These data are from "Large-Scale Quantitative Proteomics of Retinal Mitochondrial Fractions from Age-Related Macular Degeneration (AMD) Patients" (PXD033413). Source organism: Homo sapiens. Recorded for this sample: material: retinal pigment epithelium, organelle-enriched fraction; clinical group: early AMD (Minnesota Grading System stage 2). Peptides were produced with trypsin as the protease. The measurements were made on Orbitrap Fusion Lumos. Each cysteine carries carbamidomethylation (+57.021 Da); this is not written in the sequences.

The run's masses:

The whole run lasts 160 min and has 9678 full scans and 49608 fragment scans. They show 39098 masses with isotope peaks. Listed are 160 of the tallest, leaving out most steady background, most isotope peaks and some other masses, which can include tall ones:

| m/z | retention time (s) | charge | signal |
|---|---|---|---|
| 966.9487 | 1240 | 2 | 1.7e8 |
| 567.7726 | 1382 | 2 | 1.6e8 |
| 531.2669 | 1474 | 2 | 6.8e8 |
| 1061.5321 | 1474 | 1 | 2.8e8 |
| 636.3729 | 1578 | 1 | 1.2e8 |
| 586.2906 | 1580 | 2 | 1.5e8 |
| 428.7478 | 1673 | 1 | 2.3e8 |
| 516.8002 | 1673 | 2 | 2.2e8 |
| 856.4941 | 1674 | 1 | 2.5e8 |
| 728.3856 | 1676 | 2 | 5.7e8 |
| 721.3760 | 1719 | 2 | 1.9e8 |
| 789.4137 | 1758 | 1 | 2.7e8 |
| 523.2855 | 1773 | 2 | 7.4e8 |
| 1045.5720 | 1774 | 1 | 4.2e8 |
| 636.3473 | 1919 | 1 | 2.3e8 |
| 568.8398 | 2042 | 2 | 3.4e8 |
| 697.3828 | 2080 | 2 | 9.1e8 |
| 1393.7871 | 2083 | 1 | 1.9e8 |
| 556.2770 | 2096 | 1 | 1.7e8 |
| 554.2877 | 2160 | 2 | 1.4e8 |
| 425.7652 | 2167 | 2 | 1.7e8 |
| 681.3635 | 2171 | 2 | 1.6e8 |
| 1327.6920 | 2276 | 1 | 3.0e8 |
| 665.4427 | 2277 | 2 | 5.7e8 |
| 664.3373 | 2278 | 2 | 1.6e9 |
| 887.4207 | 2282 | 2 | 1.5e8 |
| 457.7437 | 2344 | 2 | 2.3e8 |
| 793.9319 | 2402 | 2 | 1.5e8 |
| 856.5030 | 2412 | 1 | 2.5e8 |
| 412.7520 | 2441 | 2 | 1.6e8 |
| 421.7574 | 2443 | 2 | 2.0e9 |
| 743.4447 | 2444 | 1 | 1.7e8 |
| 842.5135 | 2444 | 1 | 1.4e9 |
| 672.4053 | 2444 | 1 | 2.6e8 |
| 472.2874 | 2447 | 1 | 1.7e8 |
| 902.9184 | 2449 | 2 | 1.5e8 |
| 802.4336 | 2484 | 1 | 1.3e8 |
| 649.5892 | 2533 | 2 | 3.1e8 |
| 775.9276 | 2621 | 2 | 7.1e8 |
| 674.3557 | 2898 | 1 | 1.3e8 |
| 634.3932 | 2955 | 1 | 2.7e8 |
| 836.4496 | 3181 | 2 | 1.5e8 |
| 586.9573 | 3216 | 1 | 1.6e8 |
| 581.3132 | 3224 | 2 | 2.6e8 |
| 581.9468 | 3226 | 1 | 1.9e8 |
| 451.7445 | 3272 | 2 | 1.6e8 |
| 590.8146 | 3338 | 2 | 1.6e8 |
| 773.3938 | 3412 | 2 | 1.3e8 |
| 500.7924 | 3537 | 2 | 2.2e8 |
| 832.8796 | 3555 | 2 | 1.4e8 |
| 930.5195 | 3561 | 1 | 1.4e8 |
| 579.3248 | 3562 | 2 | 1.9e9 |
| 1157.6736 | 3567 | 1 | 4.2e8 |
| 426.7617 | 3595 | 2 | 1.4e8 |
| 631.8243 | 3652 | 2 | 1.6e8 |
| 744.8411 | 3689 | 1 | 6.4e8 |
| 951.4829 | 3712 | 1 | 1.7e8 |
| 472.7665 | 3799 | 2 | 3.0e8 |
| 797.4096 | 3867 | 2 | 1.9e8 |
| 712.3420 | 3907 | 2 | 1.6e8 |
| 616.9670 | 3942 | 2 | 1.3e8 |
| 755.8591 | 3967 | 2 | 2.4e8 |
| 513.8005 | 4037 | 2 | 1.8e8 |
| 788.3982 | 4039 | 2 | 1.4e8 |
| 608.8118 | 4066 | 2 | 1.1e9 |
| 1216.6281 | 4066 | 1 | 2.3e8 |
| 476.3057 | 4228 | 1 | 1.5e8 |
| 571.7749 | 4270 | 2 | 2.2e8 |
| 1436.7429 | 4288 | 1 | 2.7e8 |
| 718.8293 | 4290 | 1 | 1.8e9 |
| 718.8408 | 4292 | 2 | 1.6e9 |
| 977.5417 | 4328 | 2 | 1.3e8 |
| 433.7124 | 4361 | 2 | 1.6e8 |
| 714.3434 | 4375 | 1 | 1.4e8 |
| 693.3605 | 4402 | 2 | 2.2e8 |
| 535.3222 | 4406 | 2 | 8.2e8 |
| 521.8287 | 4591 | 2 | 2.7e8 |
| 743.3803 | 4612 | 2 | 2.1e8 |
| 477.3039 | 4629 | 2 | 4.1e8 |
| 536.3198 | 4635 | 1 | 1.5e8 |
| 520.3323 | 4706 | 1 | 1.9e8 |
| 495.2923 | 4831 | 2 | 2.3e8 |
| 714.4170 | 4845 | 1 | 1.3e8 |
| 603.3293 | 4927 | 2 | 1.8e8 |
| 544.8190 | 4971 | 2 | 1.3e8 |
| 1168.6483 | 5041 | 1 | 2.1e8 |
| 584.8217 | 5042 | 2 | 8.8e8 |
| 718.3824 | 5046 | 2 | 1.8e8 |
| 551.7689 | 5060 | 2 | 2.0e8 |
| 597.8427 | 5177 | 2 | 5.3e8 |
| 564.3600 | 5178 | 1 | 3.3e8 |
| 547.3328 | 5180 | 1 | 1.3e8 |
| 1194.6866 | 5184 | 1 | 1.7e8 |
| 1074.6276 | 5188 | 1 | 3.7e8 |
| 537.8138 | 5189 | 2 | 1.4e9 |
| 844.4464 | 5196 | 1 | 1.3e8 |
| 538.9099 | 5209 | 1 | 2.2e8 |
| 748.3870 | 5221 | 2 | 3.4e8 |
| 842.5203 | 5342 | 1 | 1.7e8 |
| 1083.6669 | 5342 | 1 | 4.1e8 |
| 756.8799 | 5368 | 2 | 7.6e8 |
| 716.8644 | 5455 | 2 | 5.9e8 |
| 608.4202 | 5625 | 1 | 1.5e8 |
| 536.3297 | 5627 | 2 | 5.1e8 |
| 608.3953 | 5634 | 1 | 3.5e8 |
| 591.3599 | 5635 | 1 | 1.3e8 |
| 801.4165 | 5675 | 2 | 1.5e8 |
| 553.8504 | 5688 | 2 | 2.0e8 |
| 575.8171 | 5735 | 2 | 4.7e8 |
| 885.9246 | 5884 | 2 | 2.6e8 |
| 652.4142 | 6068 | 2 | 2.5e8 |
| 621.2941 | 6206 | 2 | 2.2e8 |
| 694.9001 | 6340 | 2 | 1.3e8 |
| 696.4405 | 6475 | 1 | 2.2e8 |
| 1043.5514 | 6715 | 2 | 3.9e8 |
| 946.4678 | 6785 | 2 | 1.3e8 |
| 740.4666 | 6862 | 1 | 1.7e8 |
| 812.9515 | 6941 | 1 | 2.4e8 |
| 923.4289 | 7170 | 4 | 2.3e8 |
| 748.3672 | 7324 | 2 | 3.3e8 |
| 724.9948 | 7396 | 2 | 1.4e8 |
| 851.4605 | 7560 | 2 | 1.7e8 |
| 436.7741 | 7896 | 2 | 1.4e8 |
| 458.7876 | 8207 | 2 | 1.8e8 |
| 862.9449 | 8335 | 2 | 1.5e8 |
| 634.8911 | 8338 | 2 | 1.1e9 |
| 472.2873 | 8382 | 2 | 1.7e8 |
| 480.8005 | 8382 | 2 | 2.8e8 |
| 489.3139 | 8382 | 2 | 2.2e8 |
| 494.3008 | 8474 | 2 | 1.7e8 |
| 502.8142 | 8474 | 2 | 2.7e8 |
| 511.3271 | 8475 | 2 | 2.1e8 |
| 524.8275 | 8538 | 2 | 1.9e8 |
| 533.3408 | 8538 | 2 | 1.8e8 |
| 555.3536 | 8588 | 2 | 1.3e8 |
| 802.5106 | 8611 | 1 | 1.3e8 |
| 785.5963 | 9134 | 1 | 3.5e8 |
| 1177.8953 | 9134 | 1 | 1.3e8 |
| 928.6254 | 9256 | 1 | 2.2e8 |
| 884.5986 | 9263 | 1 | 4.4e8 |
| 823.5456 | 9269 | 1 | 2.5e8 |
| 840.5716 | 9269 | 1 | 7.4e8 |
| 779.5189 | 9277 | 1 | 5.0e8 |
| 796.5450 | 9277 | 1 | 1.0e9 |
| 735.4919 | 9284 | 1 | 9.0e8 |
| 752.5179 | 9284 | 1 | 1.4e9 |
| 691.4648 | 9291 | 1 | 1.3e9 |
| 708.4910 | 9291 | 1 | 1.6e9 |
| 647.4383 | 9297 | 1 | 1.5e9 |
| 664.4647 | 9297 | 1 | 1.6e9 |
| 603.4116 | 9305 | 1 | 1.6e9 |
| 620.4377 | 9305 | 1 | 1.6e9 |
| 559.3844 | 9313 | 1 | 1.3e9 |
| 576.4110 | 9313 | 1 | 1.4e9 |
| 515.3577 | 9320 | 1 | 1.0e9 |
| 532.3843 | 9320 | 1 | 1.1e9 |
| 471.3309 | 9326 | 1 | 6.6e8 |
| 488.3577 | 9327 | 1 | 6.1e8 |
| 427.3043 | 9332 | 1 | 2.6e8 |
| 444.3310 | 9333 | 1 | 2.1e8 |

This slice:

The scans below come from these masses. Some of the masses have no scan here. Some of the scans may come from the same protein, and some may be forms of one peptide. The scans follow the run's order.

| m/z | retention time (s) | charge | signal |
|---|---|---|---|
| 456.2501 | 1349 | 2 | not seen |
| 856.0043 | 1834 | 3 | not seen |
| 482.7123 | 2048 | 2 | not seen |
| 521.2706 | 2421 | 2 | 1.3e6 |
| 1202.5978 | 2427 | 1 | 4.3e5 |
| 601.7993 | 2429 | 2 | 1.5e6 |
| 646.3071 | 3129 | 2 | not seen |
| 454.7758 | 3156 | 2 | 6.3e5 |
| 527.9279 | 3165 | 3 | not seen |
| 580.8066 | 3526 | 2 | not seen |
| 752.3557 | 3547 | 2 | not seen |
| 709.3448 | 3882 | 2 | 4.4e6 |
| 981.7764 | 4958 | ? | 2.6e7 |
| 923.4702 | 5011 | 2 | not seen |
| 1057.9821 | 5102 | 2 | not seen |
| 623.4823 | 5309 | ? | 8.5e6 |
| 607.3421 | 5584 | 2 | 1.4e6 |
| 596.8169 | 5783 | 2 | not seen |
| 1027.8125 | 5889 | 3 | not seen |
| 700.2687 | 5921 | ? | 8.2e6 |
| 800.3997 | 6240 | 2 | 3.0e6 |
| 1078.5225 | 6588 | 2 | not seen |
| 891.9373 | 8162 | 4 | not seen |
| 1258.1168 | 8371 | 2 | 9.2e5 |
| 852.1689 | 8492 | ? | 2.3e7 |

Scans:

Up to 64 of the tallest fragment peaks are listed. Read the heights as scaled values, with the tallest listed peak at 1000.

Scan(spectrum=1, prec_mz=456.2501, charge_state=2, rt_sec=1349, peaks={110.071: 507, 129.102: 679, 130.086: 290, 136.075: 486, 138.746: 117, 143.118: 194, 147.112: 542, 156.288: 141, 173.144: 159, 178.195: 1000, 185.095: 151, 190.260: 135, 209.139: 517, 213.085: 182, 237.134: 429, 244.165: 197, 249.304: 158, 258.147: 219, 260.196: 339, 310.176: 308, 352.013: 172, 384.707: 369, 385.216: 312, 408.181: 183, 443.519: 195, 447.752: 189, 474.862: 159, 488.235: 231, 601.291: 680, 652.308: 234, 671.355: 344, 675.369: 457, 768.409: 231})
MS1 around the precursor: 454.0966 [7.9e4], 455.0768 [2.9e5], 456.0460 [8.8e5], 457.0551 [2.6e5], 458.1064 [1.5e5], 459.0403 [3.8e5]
Best match: HVTQADLK
Est. probability: 0.45
Source protein: Mitochondrial Rho GTPase 1 (RHOT1, Q8IXI2), if the peptide is right
Identified fragments:
y1-H2O 129.10
y1 147.11
a2 209.14
imm(H) 110.07
y6 675.37
b2 237.13
y2 260.20
y1-NH3 130.09
b6 652.31

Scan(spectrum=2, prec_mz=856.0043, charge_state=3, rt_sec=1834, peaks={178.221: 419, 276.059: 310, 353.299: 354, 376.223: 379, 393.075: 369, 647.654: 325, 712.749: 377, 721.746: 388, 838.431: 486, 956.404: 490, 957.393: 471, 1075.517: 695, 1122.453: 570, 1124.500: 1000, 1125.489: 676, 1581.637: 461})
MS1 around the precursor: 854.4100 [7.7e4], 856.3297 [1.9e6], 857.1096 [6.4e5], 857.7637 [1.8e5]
Best match: AVCCEDHIHCCPAGFTCDTQK
Est. probability: 0.90
Source protein: Progranulin (GRN, P28799)
Identified fragments:
y10 1124.50
b9 1122.45
y8 956.40
y13 1581.64
b11++ 721.75
y3 376.22
b11-H2O++ 712.75

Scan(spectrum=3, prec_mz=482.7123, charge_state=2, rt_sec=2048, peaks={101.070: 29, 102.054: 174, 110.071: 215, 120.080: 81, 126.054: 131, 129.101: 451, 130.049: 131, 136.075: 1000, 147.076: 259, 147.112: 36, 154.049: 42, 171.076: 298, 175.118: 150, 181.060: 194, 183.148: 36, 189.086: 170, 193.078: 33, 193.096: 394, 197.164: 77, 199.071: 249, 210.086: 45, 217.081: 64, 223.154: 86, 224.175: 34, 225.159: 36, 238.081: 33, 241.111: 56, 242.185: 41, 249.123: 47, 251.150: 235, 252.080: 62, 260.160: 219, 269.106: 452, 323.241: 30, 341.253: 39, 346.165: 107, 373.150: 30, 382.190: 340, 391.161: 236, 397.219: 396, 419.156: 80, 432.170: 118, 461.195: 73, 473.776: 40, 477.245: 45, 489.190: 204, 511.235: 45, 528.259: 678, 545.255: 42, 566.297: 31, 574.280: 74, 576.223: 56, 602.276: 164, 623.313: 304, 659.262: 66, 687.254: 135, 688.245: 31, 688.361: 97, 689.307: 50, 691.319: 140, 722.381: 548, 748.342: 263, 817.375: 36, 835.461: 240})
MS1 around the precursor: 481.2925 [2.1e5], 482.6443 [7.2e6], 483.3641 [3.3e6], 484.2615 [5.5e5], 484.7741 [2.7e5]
Best match: ESGYMHIQ
Est. probability: 0.99
Source protein: Epoxide hydrolase 1 (EPHX1, P07099)
Identified fragments:
imm(Y) 136.08
y4 528.26
internal-MH 269.11
y3 397.22
internal-MHI 382.19
y6 748.34
y1 147.08
b2-H2O 199.07
internal-HI 251.15
y2 260.16
imm(H) 110.07
internal-GYMH 489.19
a1 102.05
a2 189.09
y5 691.32
b6-H2O 687.25
y1-NH3 130.05
internal-YMH 432.17
y5++ 346.17
internal-HI-CO 223.15
b4-H2O 419.16
b2 217.08
internal-MH-CO 241.11
y4-NH3 511.24
internal-YMHI 545.26
imm(Q) 101.07

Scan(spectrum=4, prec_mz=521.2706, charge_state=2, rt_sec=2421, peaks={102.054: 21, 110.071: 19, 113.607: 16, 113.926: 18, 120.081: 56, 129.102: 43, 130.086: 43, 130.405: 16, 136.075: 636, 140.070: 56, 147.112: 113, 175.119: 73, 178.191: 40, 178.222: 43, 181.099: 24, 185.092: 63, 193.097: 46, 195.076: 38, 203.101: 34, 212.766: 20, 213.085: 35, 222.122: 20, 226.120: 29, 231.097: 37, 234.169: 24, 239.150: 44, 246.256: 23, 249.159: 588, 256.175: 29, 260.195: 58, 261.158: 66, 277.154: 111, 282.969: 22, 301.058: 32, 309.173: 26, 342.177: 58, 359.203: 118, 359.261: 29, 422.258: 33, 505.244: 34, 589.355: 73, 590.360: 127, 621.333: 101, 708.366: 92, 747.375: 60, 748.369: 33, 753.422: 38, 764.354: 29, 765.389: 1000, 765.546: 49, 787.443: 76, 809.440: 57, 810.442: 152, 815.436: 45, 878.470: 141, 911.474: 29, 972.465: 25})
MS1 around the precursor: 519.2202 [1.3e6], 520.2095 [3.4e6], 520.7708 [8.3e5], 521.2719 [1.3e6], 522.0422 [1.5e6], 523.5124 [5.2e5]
Best match: YLGSVYPSR
Est. probability: 0.99
Source protein: 3-ketodihydrosphingosine reductase (KDSR, Q06136)
Identified fragments:
y7 765.39
imm(Y) 136.08
a2 249.16
y8 878.47
y3 359.20
b2 277.15
y5 621.33
y6 708.37
y1 175.12
internal-PS 185.09
y7-H2O 747.38
y3-NH3 342.18
y4-NH3 505.24

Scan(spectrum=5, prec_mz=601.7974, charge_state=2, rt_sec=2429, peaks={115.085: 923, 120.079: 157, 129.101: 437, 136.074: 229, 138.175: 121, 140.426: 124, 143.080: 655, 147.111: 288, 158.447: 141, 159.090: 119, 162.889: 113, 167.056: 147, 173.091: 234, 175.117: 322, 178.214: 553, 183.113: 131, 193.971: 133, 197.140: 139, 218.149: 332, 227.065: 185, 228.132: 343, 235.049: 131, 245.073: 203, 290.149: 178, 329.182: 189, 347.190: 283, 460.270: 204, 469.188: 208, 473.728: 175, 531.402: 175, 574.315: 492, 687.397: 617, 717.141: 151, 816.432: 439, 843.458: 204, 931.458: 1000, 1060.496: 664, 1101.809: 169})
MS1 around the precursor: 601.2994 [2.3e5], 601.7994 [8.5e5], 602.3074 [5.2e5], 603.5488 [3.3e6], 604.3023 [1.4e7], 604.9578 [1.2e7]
Best match: AAEDELNIEAK
Est. probability: 0.99
Source protein: Mitochondrial inner membrane m-AAA protease component paraplegin (SPG7, Q9UQ90)
Identified fragments:
y8 931.46
a2 115.09
y9 1060.50
b2 143.08
y6 687.40
y5 574.32
y7 816.43
y1-H2O 129.10
internal-LN 228.13
y2 218.15
y1 147.11
y3 347.19
y4 460.27
internal-ED 245.07
y3-H2O 329.18
internal-ED-H2O 227.07

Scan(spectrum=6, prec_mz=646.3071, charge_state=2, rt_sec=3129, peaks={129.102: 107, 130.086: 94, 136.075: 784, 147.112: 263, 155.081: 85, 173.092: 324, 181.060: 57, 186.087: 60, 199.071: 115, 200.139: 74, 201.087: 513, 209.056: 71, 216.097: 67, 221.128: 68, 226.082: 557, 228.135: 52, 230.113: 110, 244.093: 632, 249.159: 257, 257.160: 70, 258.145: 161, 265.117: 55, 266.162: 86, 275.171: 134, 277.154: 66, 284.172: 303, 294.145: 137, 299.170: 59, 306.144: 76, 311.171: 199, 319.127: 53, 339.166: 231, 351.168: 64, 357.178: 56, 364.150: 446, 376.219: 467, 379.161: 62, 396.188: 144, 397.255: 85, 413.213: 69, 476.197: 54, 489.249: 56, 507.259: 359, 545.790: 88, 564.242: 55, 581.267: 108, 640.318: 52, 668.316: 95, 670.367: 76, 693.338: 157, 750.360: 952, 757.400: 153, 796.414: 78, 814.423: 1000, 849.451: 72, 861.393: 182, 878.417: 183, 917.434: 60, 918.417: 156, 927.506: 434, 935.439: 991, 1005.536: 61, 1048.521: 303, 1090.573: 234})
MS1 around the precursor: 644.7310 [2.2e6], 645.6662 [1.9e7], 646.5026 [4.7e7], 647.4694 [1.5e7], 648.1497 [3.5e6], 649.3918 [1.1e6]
Best match: ENLGQGWMTQK
Est. probability: 0.99
Source protein: Epoxide hydrolase 1 (EPHX1, P07099)
Identified fragments:
y8 935.44
y6 750.36
b2 244.09
b2-H2O 226.08
y3 376.22
y4 507.26
y9 1048.52
y1 147.11
b3-H2O 339.17
y7 878.42
y7-NH3 861.39
y2-NH3 258.15
y5 693.34
y8-NH3 918.42
b4-H2O 396.19
y2 275.17
internal-TQ 230.11
b6-H2O 581.27
y1-H2O 129.10
y1-NH3 130.09
internal-NL-CO 200.14
y2-H2O 257.16
internal-NLGQ 413.21
a2 216.10
internal-GQ 186.09
y8-H2O 917.43
internal-LGQ 299.17
b3 357.18
y4-H2O 489.25
internal-GWMT 476.20
internal-NL 228.14
Apparently also in the isolation window: AEYLGSCLLHK [z=2] - b2 201.09, y2 284.17, b3 364.15, y3 397.26, y5 670.37, y6 757.40, y7 814.42, y8 927.51, y9 1090.57

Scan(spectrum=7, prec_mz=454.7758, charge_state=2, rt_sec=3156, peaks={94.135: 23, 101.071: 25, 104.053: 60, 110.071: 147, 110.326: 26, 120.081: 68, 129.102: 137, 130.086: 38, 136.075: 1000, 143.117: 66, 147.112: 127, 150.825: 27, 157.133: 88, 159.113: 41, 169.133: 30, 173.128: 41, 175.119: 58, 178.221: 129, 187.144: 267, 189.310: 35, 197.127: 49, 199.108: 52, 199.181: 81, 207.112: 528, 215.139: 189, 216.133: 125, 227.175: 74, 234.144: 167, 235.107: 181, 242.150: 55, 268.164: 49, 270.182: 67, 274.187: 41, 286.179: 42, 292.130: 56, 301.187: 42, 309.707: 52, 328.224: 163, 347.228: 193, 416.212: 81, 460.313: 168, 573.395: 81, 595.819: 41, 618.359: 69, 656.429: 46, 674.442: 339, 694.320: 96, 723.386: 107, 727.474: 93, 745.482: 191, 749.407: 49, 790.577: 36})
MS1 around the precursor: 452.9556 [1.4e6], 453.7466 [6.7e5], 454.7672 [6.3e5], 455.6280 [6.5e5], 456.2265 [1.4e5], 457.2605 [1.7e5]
Best match: YATIILSK
Est. probability: 0.99
Source protein: Microsomal glutathione S-transferase 1 (MGST1, P10620)
Identified fragments:
imm(Y) 136.08
a2 207.11
y6 674.44
internal-TI-CO 187.14
y3 347.23
y7 745.48
internal-TI 215.14
b2 235.11
y4 460.31
y2 234.14
internal-TII 328.22
y1-H2O 129.10
y1 147.11
y2-H2O 216.13
y7-H2O 727.47
internal-II-CO 199.18
y5 573.40
internal-II 227.18
internal-TI-H2O 197.13
y6-H2O 656.43
y1-NH3 130.09

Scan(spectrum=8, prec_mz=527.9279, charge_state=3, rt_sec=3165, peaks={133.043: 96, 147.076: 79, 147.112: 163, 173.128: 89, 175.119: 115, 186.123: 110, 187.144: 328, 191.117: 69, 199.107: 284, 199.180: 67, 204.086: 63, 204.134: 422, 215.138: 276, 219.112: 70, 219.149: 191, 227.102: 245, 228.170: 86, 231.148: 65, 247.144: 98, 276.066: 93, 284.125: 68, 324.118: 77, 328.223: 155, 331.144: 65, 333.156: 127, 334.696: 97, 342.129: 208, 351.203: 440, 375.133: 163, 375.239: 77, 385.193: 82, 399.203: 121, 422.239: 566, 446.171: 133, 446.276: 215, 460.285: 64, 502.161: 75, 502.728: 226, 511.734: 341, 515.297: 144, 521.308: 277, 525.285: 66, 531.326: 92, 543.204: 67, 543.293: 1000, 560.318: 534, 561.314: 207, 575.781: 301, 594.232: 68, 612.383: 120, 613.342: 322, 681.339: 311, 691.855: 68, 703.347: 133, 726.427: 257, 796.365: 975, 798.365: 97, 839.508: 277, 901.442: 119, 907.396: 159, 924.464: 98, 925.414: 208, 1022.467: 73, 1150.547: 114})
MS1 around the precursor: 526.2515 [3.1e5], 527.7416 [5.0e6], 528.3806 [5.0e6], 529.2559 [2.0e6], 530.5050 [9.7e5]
Best match: KVFANPEDCVAFGK
Est. probability: 0.99
Source protein: Microsomal glutathione S-transferase 1 (MGST1, P10620)
Identified fragments:
b5-NH3 543.29
y7 796.37
y4 422.24
b5 560.32
y3 351.20
y2 204.13
y9++ 511.73
y6 681.34
internal-PE-CO 199.11
y5 521.31
internal-PE 227.10
y9-H2O++ 502.73
b4 446.28
internal-PED 342.13
y8 925.41
internal-VF-CO 219.15
y1 147.11
internal-DCV 375.13
y8-H2O 907.40
internal-DCVA 446.17
internal-FAN 333.16
b8 901.44
y2-H2O 186.12
internal-VF 247.14
imm(C(cam)) 133.04
internal-DC 276.07
b2 228.17
b7-NH3++ 385.19
internal-PED-H2O 324.12
b3 375.24
internal-PEDC 502.16
y9 1022.47
internal-FA 219.11
internal-FA-CO 191.12
internal-CVA 331.14

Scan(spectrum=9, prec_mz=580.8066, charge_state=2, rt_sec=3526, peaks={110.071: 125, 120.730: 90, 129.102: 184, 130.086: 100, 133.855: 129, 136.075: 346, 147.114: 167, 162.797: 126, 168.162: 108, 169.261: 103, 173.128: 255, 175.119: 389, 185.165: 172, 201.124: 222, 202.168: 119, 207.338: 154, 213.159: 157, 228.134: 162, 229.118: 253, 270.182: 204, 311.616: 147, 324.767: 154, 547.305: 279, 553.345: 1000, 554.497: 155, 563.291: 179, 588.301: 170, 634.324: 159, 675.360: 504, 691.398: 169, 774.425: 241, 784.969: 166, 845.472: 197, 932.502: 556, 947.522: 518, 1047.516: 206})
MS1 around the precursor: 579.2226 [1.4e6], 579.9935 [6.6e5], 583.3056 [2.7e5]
Best match: LDSAVQMAGLR
Est. probability: 0.99
Source protein: Armadillo repeat-containing X-linked protein 1 (ARMCX1, Q9P291)
Identified fragments:
y9 932.50
y6 675.36
y1 175.12
y5 547.31
b2 229.12
y7 774.43
a2 201.12
y10 1047.52
y8 845.47

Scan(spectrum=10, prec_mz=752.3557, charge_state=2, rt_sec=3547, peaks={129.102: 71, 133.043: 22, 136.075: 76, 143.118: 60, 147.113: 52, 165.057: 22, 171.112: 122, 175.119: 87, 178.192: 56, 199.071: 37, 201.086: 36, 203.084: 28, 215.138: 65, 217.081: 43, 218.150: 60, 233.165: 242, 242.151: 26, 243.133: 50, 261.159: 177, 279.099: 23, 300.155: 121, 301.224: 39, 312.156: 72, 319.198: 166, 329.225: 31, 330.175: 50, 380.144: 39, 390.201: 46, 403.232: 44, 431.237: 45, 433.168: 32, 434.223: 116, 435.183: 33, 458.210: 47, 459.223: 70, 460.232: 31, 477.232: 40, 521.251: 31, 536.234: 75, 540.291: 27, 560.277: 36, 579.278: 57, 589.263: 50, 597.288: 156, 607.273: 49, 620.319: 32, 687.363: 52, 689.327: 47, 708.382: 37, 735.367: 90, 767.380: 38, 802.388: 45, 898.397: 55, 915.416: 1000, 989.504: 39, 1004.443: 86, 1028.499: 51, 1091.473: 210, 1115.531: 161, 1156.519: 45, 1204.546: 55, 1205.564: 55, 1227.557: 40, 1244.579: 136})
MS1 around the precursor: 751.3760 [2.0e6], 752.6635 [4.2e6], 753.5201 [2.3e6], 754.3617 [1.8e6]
Best match: VAELSSDDFHLDR
Est. probability: 0.99
Source protein: Golgi apparatus protein 1 (GLG1, Q92896)
Identified fragments:
y9 1091.47
b2 171.11
b3 300.16
y1 175.12
y8 1004.44
a2 143.12
y10 1204.55
y5 687.36
y6 802.39
y3 403.23
y4 540.29

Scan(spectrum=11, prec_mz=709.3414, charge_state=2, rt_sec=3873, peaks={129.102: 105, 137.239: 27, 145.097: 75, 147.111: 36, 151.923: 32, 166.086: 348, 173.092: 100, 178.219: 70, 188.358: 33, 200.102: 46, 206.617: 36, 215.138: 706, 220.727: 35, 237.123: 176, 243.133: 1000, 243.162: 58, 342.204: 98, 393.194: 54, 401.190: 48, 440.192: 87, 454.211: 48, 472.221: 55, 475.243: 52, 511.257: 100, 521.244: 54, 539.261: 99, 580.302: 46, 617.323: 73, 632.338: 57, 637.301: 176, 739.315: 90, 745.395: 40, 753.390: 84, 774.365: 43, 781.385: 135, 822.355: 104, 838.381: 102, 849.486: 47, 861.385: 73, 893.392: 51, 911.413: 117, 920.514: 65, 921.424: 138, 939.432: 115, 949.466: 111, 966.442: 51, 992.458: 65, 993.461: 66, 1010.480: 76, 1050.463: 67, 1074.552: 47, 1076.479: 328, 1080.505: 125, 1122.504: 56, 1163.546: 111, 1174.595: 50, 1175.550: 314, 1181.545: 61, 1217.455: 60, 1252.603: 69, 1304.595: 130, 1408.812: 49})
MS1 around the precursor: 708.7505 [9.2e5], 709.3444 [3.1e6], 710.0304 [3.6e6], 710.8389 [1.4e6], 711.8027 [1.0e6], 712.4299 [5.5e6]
Best match: IEVSQSHPAMTAF
Est. probability: 0.99
Source protein: Receptor for retinol uptake STRA6 (STRA6, Q9BX79)
Identified fragments:
b2 243.13
a2 215.14
y1 166.09
y10 1076.48
y11 1175.55
y2 237.12
y6 637.30
b7 781.39
y12 1304.60
b10 1080.51
b11-H2O 1163.55
b9 949.47
internal-TA 173.09
b3 342.20
internal-SQSH 440.19
a7 753.39
internal-TA-CO 145.10
y8 861.39
b12 1252.60
b11 1181.55
internal-PAMTA 472.22
b9++ 475.24
y7 774.37

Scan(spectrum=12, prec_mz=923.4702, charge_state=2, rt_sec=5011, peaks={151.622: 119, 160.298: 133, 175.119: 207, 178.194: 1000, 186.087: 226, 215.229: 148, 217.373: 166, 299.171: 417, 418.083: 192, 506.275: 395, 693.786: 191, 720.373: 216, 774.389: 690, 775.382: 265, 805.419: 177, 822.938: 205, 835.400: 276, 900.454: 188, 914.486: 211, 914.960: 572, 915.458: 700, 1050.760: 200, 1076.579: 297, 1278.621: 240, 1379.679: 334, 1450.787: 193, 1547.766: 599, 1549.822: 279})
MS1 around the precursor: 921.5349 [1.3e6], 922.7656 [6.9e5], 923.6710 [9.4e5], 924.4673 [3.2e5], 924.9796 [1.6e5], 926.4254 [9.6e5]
Best match: QGLPATSDIKDVDSLMR
Est. probability: 0.99
Source protein: Phospholipid-transporting ATPase IA (ATP8A1, Q9Y2Q0)
Identified fragments:
parent-NH3++ iso1 915.46
y14++ 774.39
y14 1547.77
parent-NH3++ 914.96
b3 299.17
y4 506.28
y12 1379.68
y9 1076.58
y7 835.40
y11 1278.62
b2 186.09
y6 720.37
y1 175.12

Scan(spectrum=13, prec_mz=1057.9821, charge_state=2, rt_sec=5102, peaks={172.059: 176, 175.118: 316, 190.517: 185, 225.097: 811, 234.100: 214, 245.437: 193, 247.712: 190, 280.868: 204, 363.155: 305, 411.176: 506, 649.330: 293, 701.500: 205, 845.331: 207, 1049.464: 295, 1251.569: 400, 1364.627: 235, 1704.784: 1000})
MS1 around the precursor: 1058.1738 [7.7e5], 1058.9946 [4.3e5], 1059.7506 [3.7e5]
Best match: HSWPENLACEELPVYDR
Est. probability: 0.90
Source protein: Secreted frizzled-related protein 3 (FRZB, Q92765)
Identified fragments:
y14 1704.78
b2 225.10
b3 411.18
y10 1251.57
y1 175.12
parent-NH3++ 1049.46
y5 649.33
y11 1364.63

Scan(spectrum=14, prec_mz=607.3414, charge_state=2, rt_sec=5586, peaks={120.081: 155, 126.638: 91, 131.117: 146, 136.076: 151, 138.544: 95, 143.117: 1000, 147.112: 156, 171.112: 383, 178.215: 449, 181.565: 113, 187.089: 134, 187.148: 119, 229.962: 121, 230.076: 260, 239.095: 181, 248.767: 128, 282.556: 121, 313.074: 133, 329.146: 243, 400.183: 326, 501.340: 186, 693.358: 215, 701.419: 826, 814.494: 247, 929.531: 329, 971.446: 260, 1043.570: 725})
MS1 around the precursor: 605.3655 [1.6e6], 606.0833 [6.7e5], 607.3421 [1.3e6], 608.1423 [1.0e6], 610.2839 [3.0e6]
Best match: AVNDIAEQLLK
Est. probability: 0.99
Source protein: Spectrin beta chain, non-erythrocytic 2 (SPTBN2, O15020)
Identified fragments:
a2 143.12
y6 701.42
y9 1043.57
b2 171.11
y8 929.53
b4 400.18
internal-ND 230.08
y7 814.49
internal-VND 329.15
y4 501.34
y1 147.11

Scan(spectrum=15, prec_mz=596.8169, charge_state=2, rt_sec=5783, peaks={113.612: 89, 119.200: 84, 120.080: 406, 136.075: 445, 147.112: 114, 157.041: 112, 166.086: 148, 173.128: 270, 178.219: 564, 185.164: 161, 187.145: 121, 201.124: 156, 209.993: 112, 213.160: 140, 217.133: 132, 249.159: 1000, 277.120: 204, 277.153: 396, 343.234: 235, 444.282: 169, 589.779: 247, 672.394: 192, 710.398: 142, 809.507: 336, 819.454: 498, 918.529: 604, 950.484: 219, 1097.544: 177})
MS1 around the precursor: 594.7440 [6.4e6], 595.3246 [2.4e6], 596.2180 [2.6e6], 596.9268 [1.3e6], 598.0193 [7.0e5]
Best match: unassigned

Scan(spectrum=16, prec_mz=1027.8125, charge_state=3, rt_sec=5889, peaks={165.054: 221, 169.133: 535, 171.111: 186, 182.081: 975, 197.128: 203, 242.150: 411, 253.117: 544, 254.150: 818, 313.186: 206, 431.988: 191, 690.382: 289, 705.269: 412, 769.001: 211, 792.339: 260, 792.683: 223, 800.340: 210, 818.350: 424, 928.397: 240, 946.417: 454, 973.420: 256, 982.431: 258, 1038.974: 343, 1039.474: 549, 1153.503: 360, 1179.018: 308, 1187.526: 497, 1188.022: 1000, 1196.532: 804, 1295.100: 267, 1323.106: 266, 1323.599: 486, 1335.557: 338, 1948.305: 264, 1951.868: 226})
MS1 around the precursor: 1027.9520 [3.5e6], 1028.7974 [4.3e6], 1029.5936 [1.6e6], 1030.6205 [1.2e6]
Best match: ESGYMHIQCTKPDTVGSALNDSPVGLAAY
Est. probability: 0.90
Source protein: Epoxide hydrolase 1 (EPHX1, P07099)
Identified fragments:
b22-NH3++ 1188.02
y1 182.08
internal-PVG 254.15
b22++ 1196.53
y2 253.12
internal-PV-CO 169.13
b22-H2O++ 1187.53
b25++ iso1 1323.60
b8 946.42
b7 818.35
b6 705.27
internal-IQ 242.15
b11 1335.56
y7 690.38
b25++ 1323.11
b18-NH3++ 973.42
b8-H2O 928.40
b7-H2O 800.34
internal-GLAA 313.19
internal-PV 197.13
internal-GL 171.11

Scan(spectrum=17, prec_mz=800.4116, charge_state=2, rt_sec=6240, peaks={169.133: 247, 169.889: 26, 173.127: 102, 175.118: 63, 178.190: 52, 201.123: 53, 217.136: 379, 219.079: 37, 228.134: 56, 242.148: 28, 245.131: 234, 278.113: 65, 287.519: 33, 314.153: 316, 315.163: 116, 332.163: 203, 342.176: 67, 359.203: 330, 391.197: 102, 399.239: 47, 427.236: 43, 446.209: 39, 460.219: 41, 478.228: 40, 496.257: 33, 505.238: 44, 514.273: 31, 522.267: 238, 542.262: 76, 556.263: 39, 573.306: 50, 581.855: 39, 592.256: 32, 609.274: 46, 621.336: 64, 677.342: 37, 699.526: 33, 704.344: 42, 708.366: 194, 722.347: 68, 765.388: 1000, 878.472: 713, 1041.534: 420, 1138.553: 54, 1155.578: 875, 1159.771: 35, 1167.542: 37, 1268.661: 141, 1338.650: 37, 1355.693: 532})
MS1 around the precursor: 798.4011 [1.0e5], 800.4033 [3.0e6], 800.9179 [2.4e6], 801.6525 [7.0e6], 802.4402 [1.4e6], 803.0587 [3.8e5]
Relative to scan 4, the neutral mass is about 558.28 Da heavier. Shared peaks include scan 4's y1, y3, y5, y6, y7 and y8.
Best match: LMSINYLGSVYPSR
Est. probability: 0.99
Source protein: 3-ketodihydrosphingosine reductase (KDSR, Q06136)
Identified fragments:
y7 765.39
y10 1155.58
y8 878.47
y12 1355.69
y9 1041.53
a2 217.14
y3 359.20
b3-H2O 314.15
y4 522.27
b2 245.13
b3 332.16
y6 708.37
y11 1268.66
internal-SIN 315.16
internal-SI-CO 173.13
internal-INY 391.20
b5-NH3 542.26
b6 722.35
y3-NH3 342.18
internal-NY 278.11
y5 621.34
y1 175.12
internal-IN 228.13
y10-NH3 1138.55
internal-SI 201.12
y4-NH3 505.24
b4-H2O 427.24
b6-H2O 704.34
internal-SINY 478.23
internal-MSIN 446.21
internal-MS 219.08

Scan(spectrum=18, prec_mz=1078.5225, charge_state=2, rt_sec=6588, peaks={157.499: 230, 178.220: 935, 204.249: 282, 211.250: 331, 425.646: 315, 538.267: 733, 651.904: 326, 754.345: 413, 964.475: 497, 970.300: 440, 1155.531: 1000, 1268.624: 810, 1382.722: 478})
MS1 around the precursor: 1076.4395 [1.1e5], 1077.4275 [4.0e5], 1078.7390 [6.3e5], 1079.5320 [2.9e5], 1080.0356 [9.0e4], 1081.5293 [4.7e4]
Best match: LSEDSAATLLSINSDTPYMK
Est. probability: 0.60
Source protein: GATOR2 complex protein MIOS (MIOS, Q9NXC5), if the peptide is right
Identified fragments:
y10 1155.53
y11 1268.62
y4 538.27
y6 754.35

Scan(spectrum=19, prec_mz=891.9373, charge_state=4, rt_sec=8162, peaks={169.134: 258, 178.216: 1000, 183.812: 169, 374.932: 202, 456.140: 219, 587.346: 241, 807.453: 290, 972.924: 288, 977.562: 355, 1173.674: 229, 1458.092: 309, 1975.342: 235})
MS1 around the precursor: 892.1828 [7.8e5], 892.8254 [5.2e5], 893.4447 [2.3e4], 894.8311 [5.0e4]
Best match: ESGYMHIQCTKPDTVGSALNDSPVGLAAYILEK
Est. probability: 0.60
Source protein: Epoxide hydrolase 1 (EPHX1, P07099), if the peptide is right
Identified fragments:
y9 977.56
y7 807.45
b18-H2O++ 972.92
y11++ 587.35
y11 1173.67

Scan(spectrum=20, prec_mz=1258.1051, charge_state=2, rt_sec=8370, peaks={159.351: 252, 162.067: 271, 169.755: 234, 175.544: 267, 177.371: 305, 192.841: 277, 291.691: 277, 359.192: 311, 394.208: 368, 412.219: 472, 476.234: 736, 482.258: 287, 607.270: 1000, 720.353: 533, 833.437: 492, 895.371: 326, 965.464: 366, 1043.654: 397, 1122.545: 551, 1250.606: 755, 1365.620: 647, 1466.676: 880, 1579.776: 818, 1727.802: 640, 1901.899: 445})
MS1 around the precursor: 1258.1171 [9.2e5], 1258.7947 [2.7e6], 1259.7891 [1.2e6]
Best match: GTVTAANSSFLTDGASAMLIMAEEK
Est. probability: 0.90
Source protein: Trifunctional enzyme subunit beta, mitochondrial (HADHB, P55084)
Identified fragments:
y5 607.27
y14 1466.68
y15 1579.78
y12 1250.61
y4 476.23
y13 1365.62
y10 1122.55
y6 720.35
y7 833.44
b5-H2O 412.22
b4 359.19

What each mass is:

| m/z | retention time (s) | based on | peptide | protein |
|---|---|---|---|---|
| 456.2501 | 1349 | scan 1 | HVTQADLK (only a guess) | RHOT1, if the peptide is right |
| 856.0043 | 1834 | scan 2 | AVCCEDHIHCCPAGFTCDTQK | GRN |
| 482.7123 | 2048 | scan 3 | ESGYMHIQ | EPHX1 |
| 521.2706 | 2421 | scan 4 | YLGSVYPSR | KDSR |
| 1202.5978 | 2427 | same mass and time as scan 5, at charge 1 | AAEDELNIEAK | SPG7 |
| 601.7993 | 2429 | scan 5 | AAEDELNIEAK | SPG7 |
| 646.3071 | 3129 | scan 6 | ENLGQGWMTQK | EPHX1 |
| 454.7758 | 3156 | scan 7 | YATIILSK | MGST1 |
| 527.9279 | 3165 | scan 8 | KVFANPEDCVAFGK | MGST1 |
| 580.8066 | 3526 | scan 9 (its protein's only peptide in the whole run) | LDSAVQMAGLR | ARMCX1 (rests on one peptide) |
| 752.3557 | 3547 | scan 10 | VAELSSDDFHLDR | GLG1 |
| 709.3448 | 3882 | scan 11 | IEVSQSHPAMTAF | STRA6 |
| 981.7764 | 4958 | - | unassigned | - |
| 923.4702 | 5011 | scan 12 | QGLPATSDIKDVDSLMR | ATP8A1 |
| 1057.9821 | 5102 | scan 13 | HSWPENLACEELPVYDR | FRZB |
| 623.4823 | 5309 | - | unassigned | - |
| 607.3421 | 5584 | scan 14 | AVNDIAEQLLK | SPTBN2 |
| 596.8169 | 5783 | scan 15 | unassigned | - |
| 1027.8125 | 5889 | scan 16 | ESGYMHIQCTKPDTVGSALNDSPVGLAAY | EPHX1 |
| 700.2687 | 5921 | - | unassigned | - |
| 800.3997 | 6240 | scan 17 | LMSINYLGSVYPSR | KDSR |
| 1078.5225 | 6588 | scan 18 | LSEDSAATLLSINSDTPYMK (uncertain) | MIOS, if the peptide is right |
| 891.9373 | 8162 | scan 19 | ESGYMHIQCTKPDTVGSALNDSPVGLAAYILEK (uncertain) | EPHX1, if the peptide is right |
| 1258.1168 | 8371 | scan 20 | GTVTAANSSFLTDGASAMLIMAEEK | HADHB |
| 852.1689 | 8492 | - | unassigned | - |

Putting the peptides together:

- Scans 3, 6 and 16: 3 peptides of Epoxide hydrolase 1 (EPHX1, P07099). These scans cover residues 296-324 and 376-386 of its 455 residues. Scan 19 may belong here too.
- Scans 4 and 17: 2 peptides of 3-ketodihydrosphingosine reductase (KDSR, Q06136). These scans cover residues 141-154 of its 332 residues.
- Scans 7 and 8: 2 peptides of Microsomal glutathione S-transferase 1 (MGST1, P10620). These scans cover residues 19-26 and 42-55 of its 155 residues.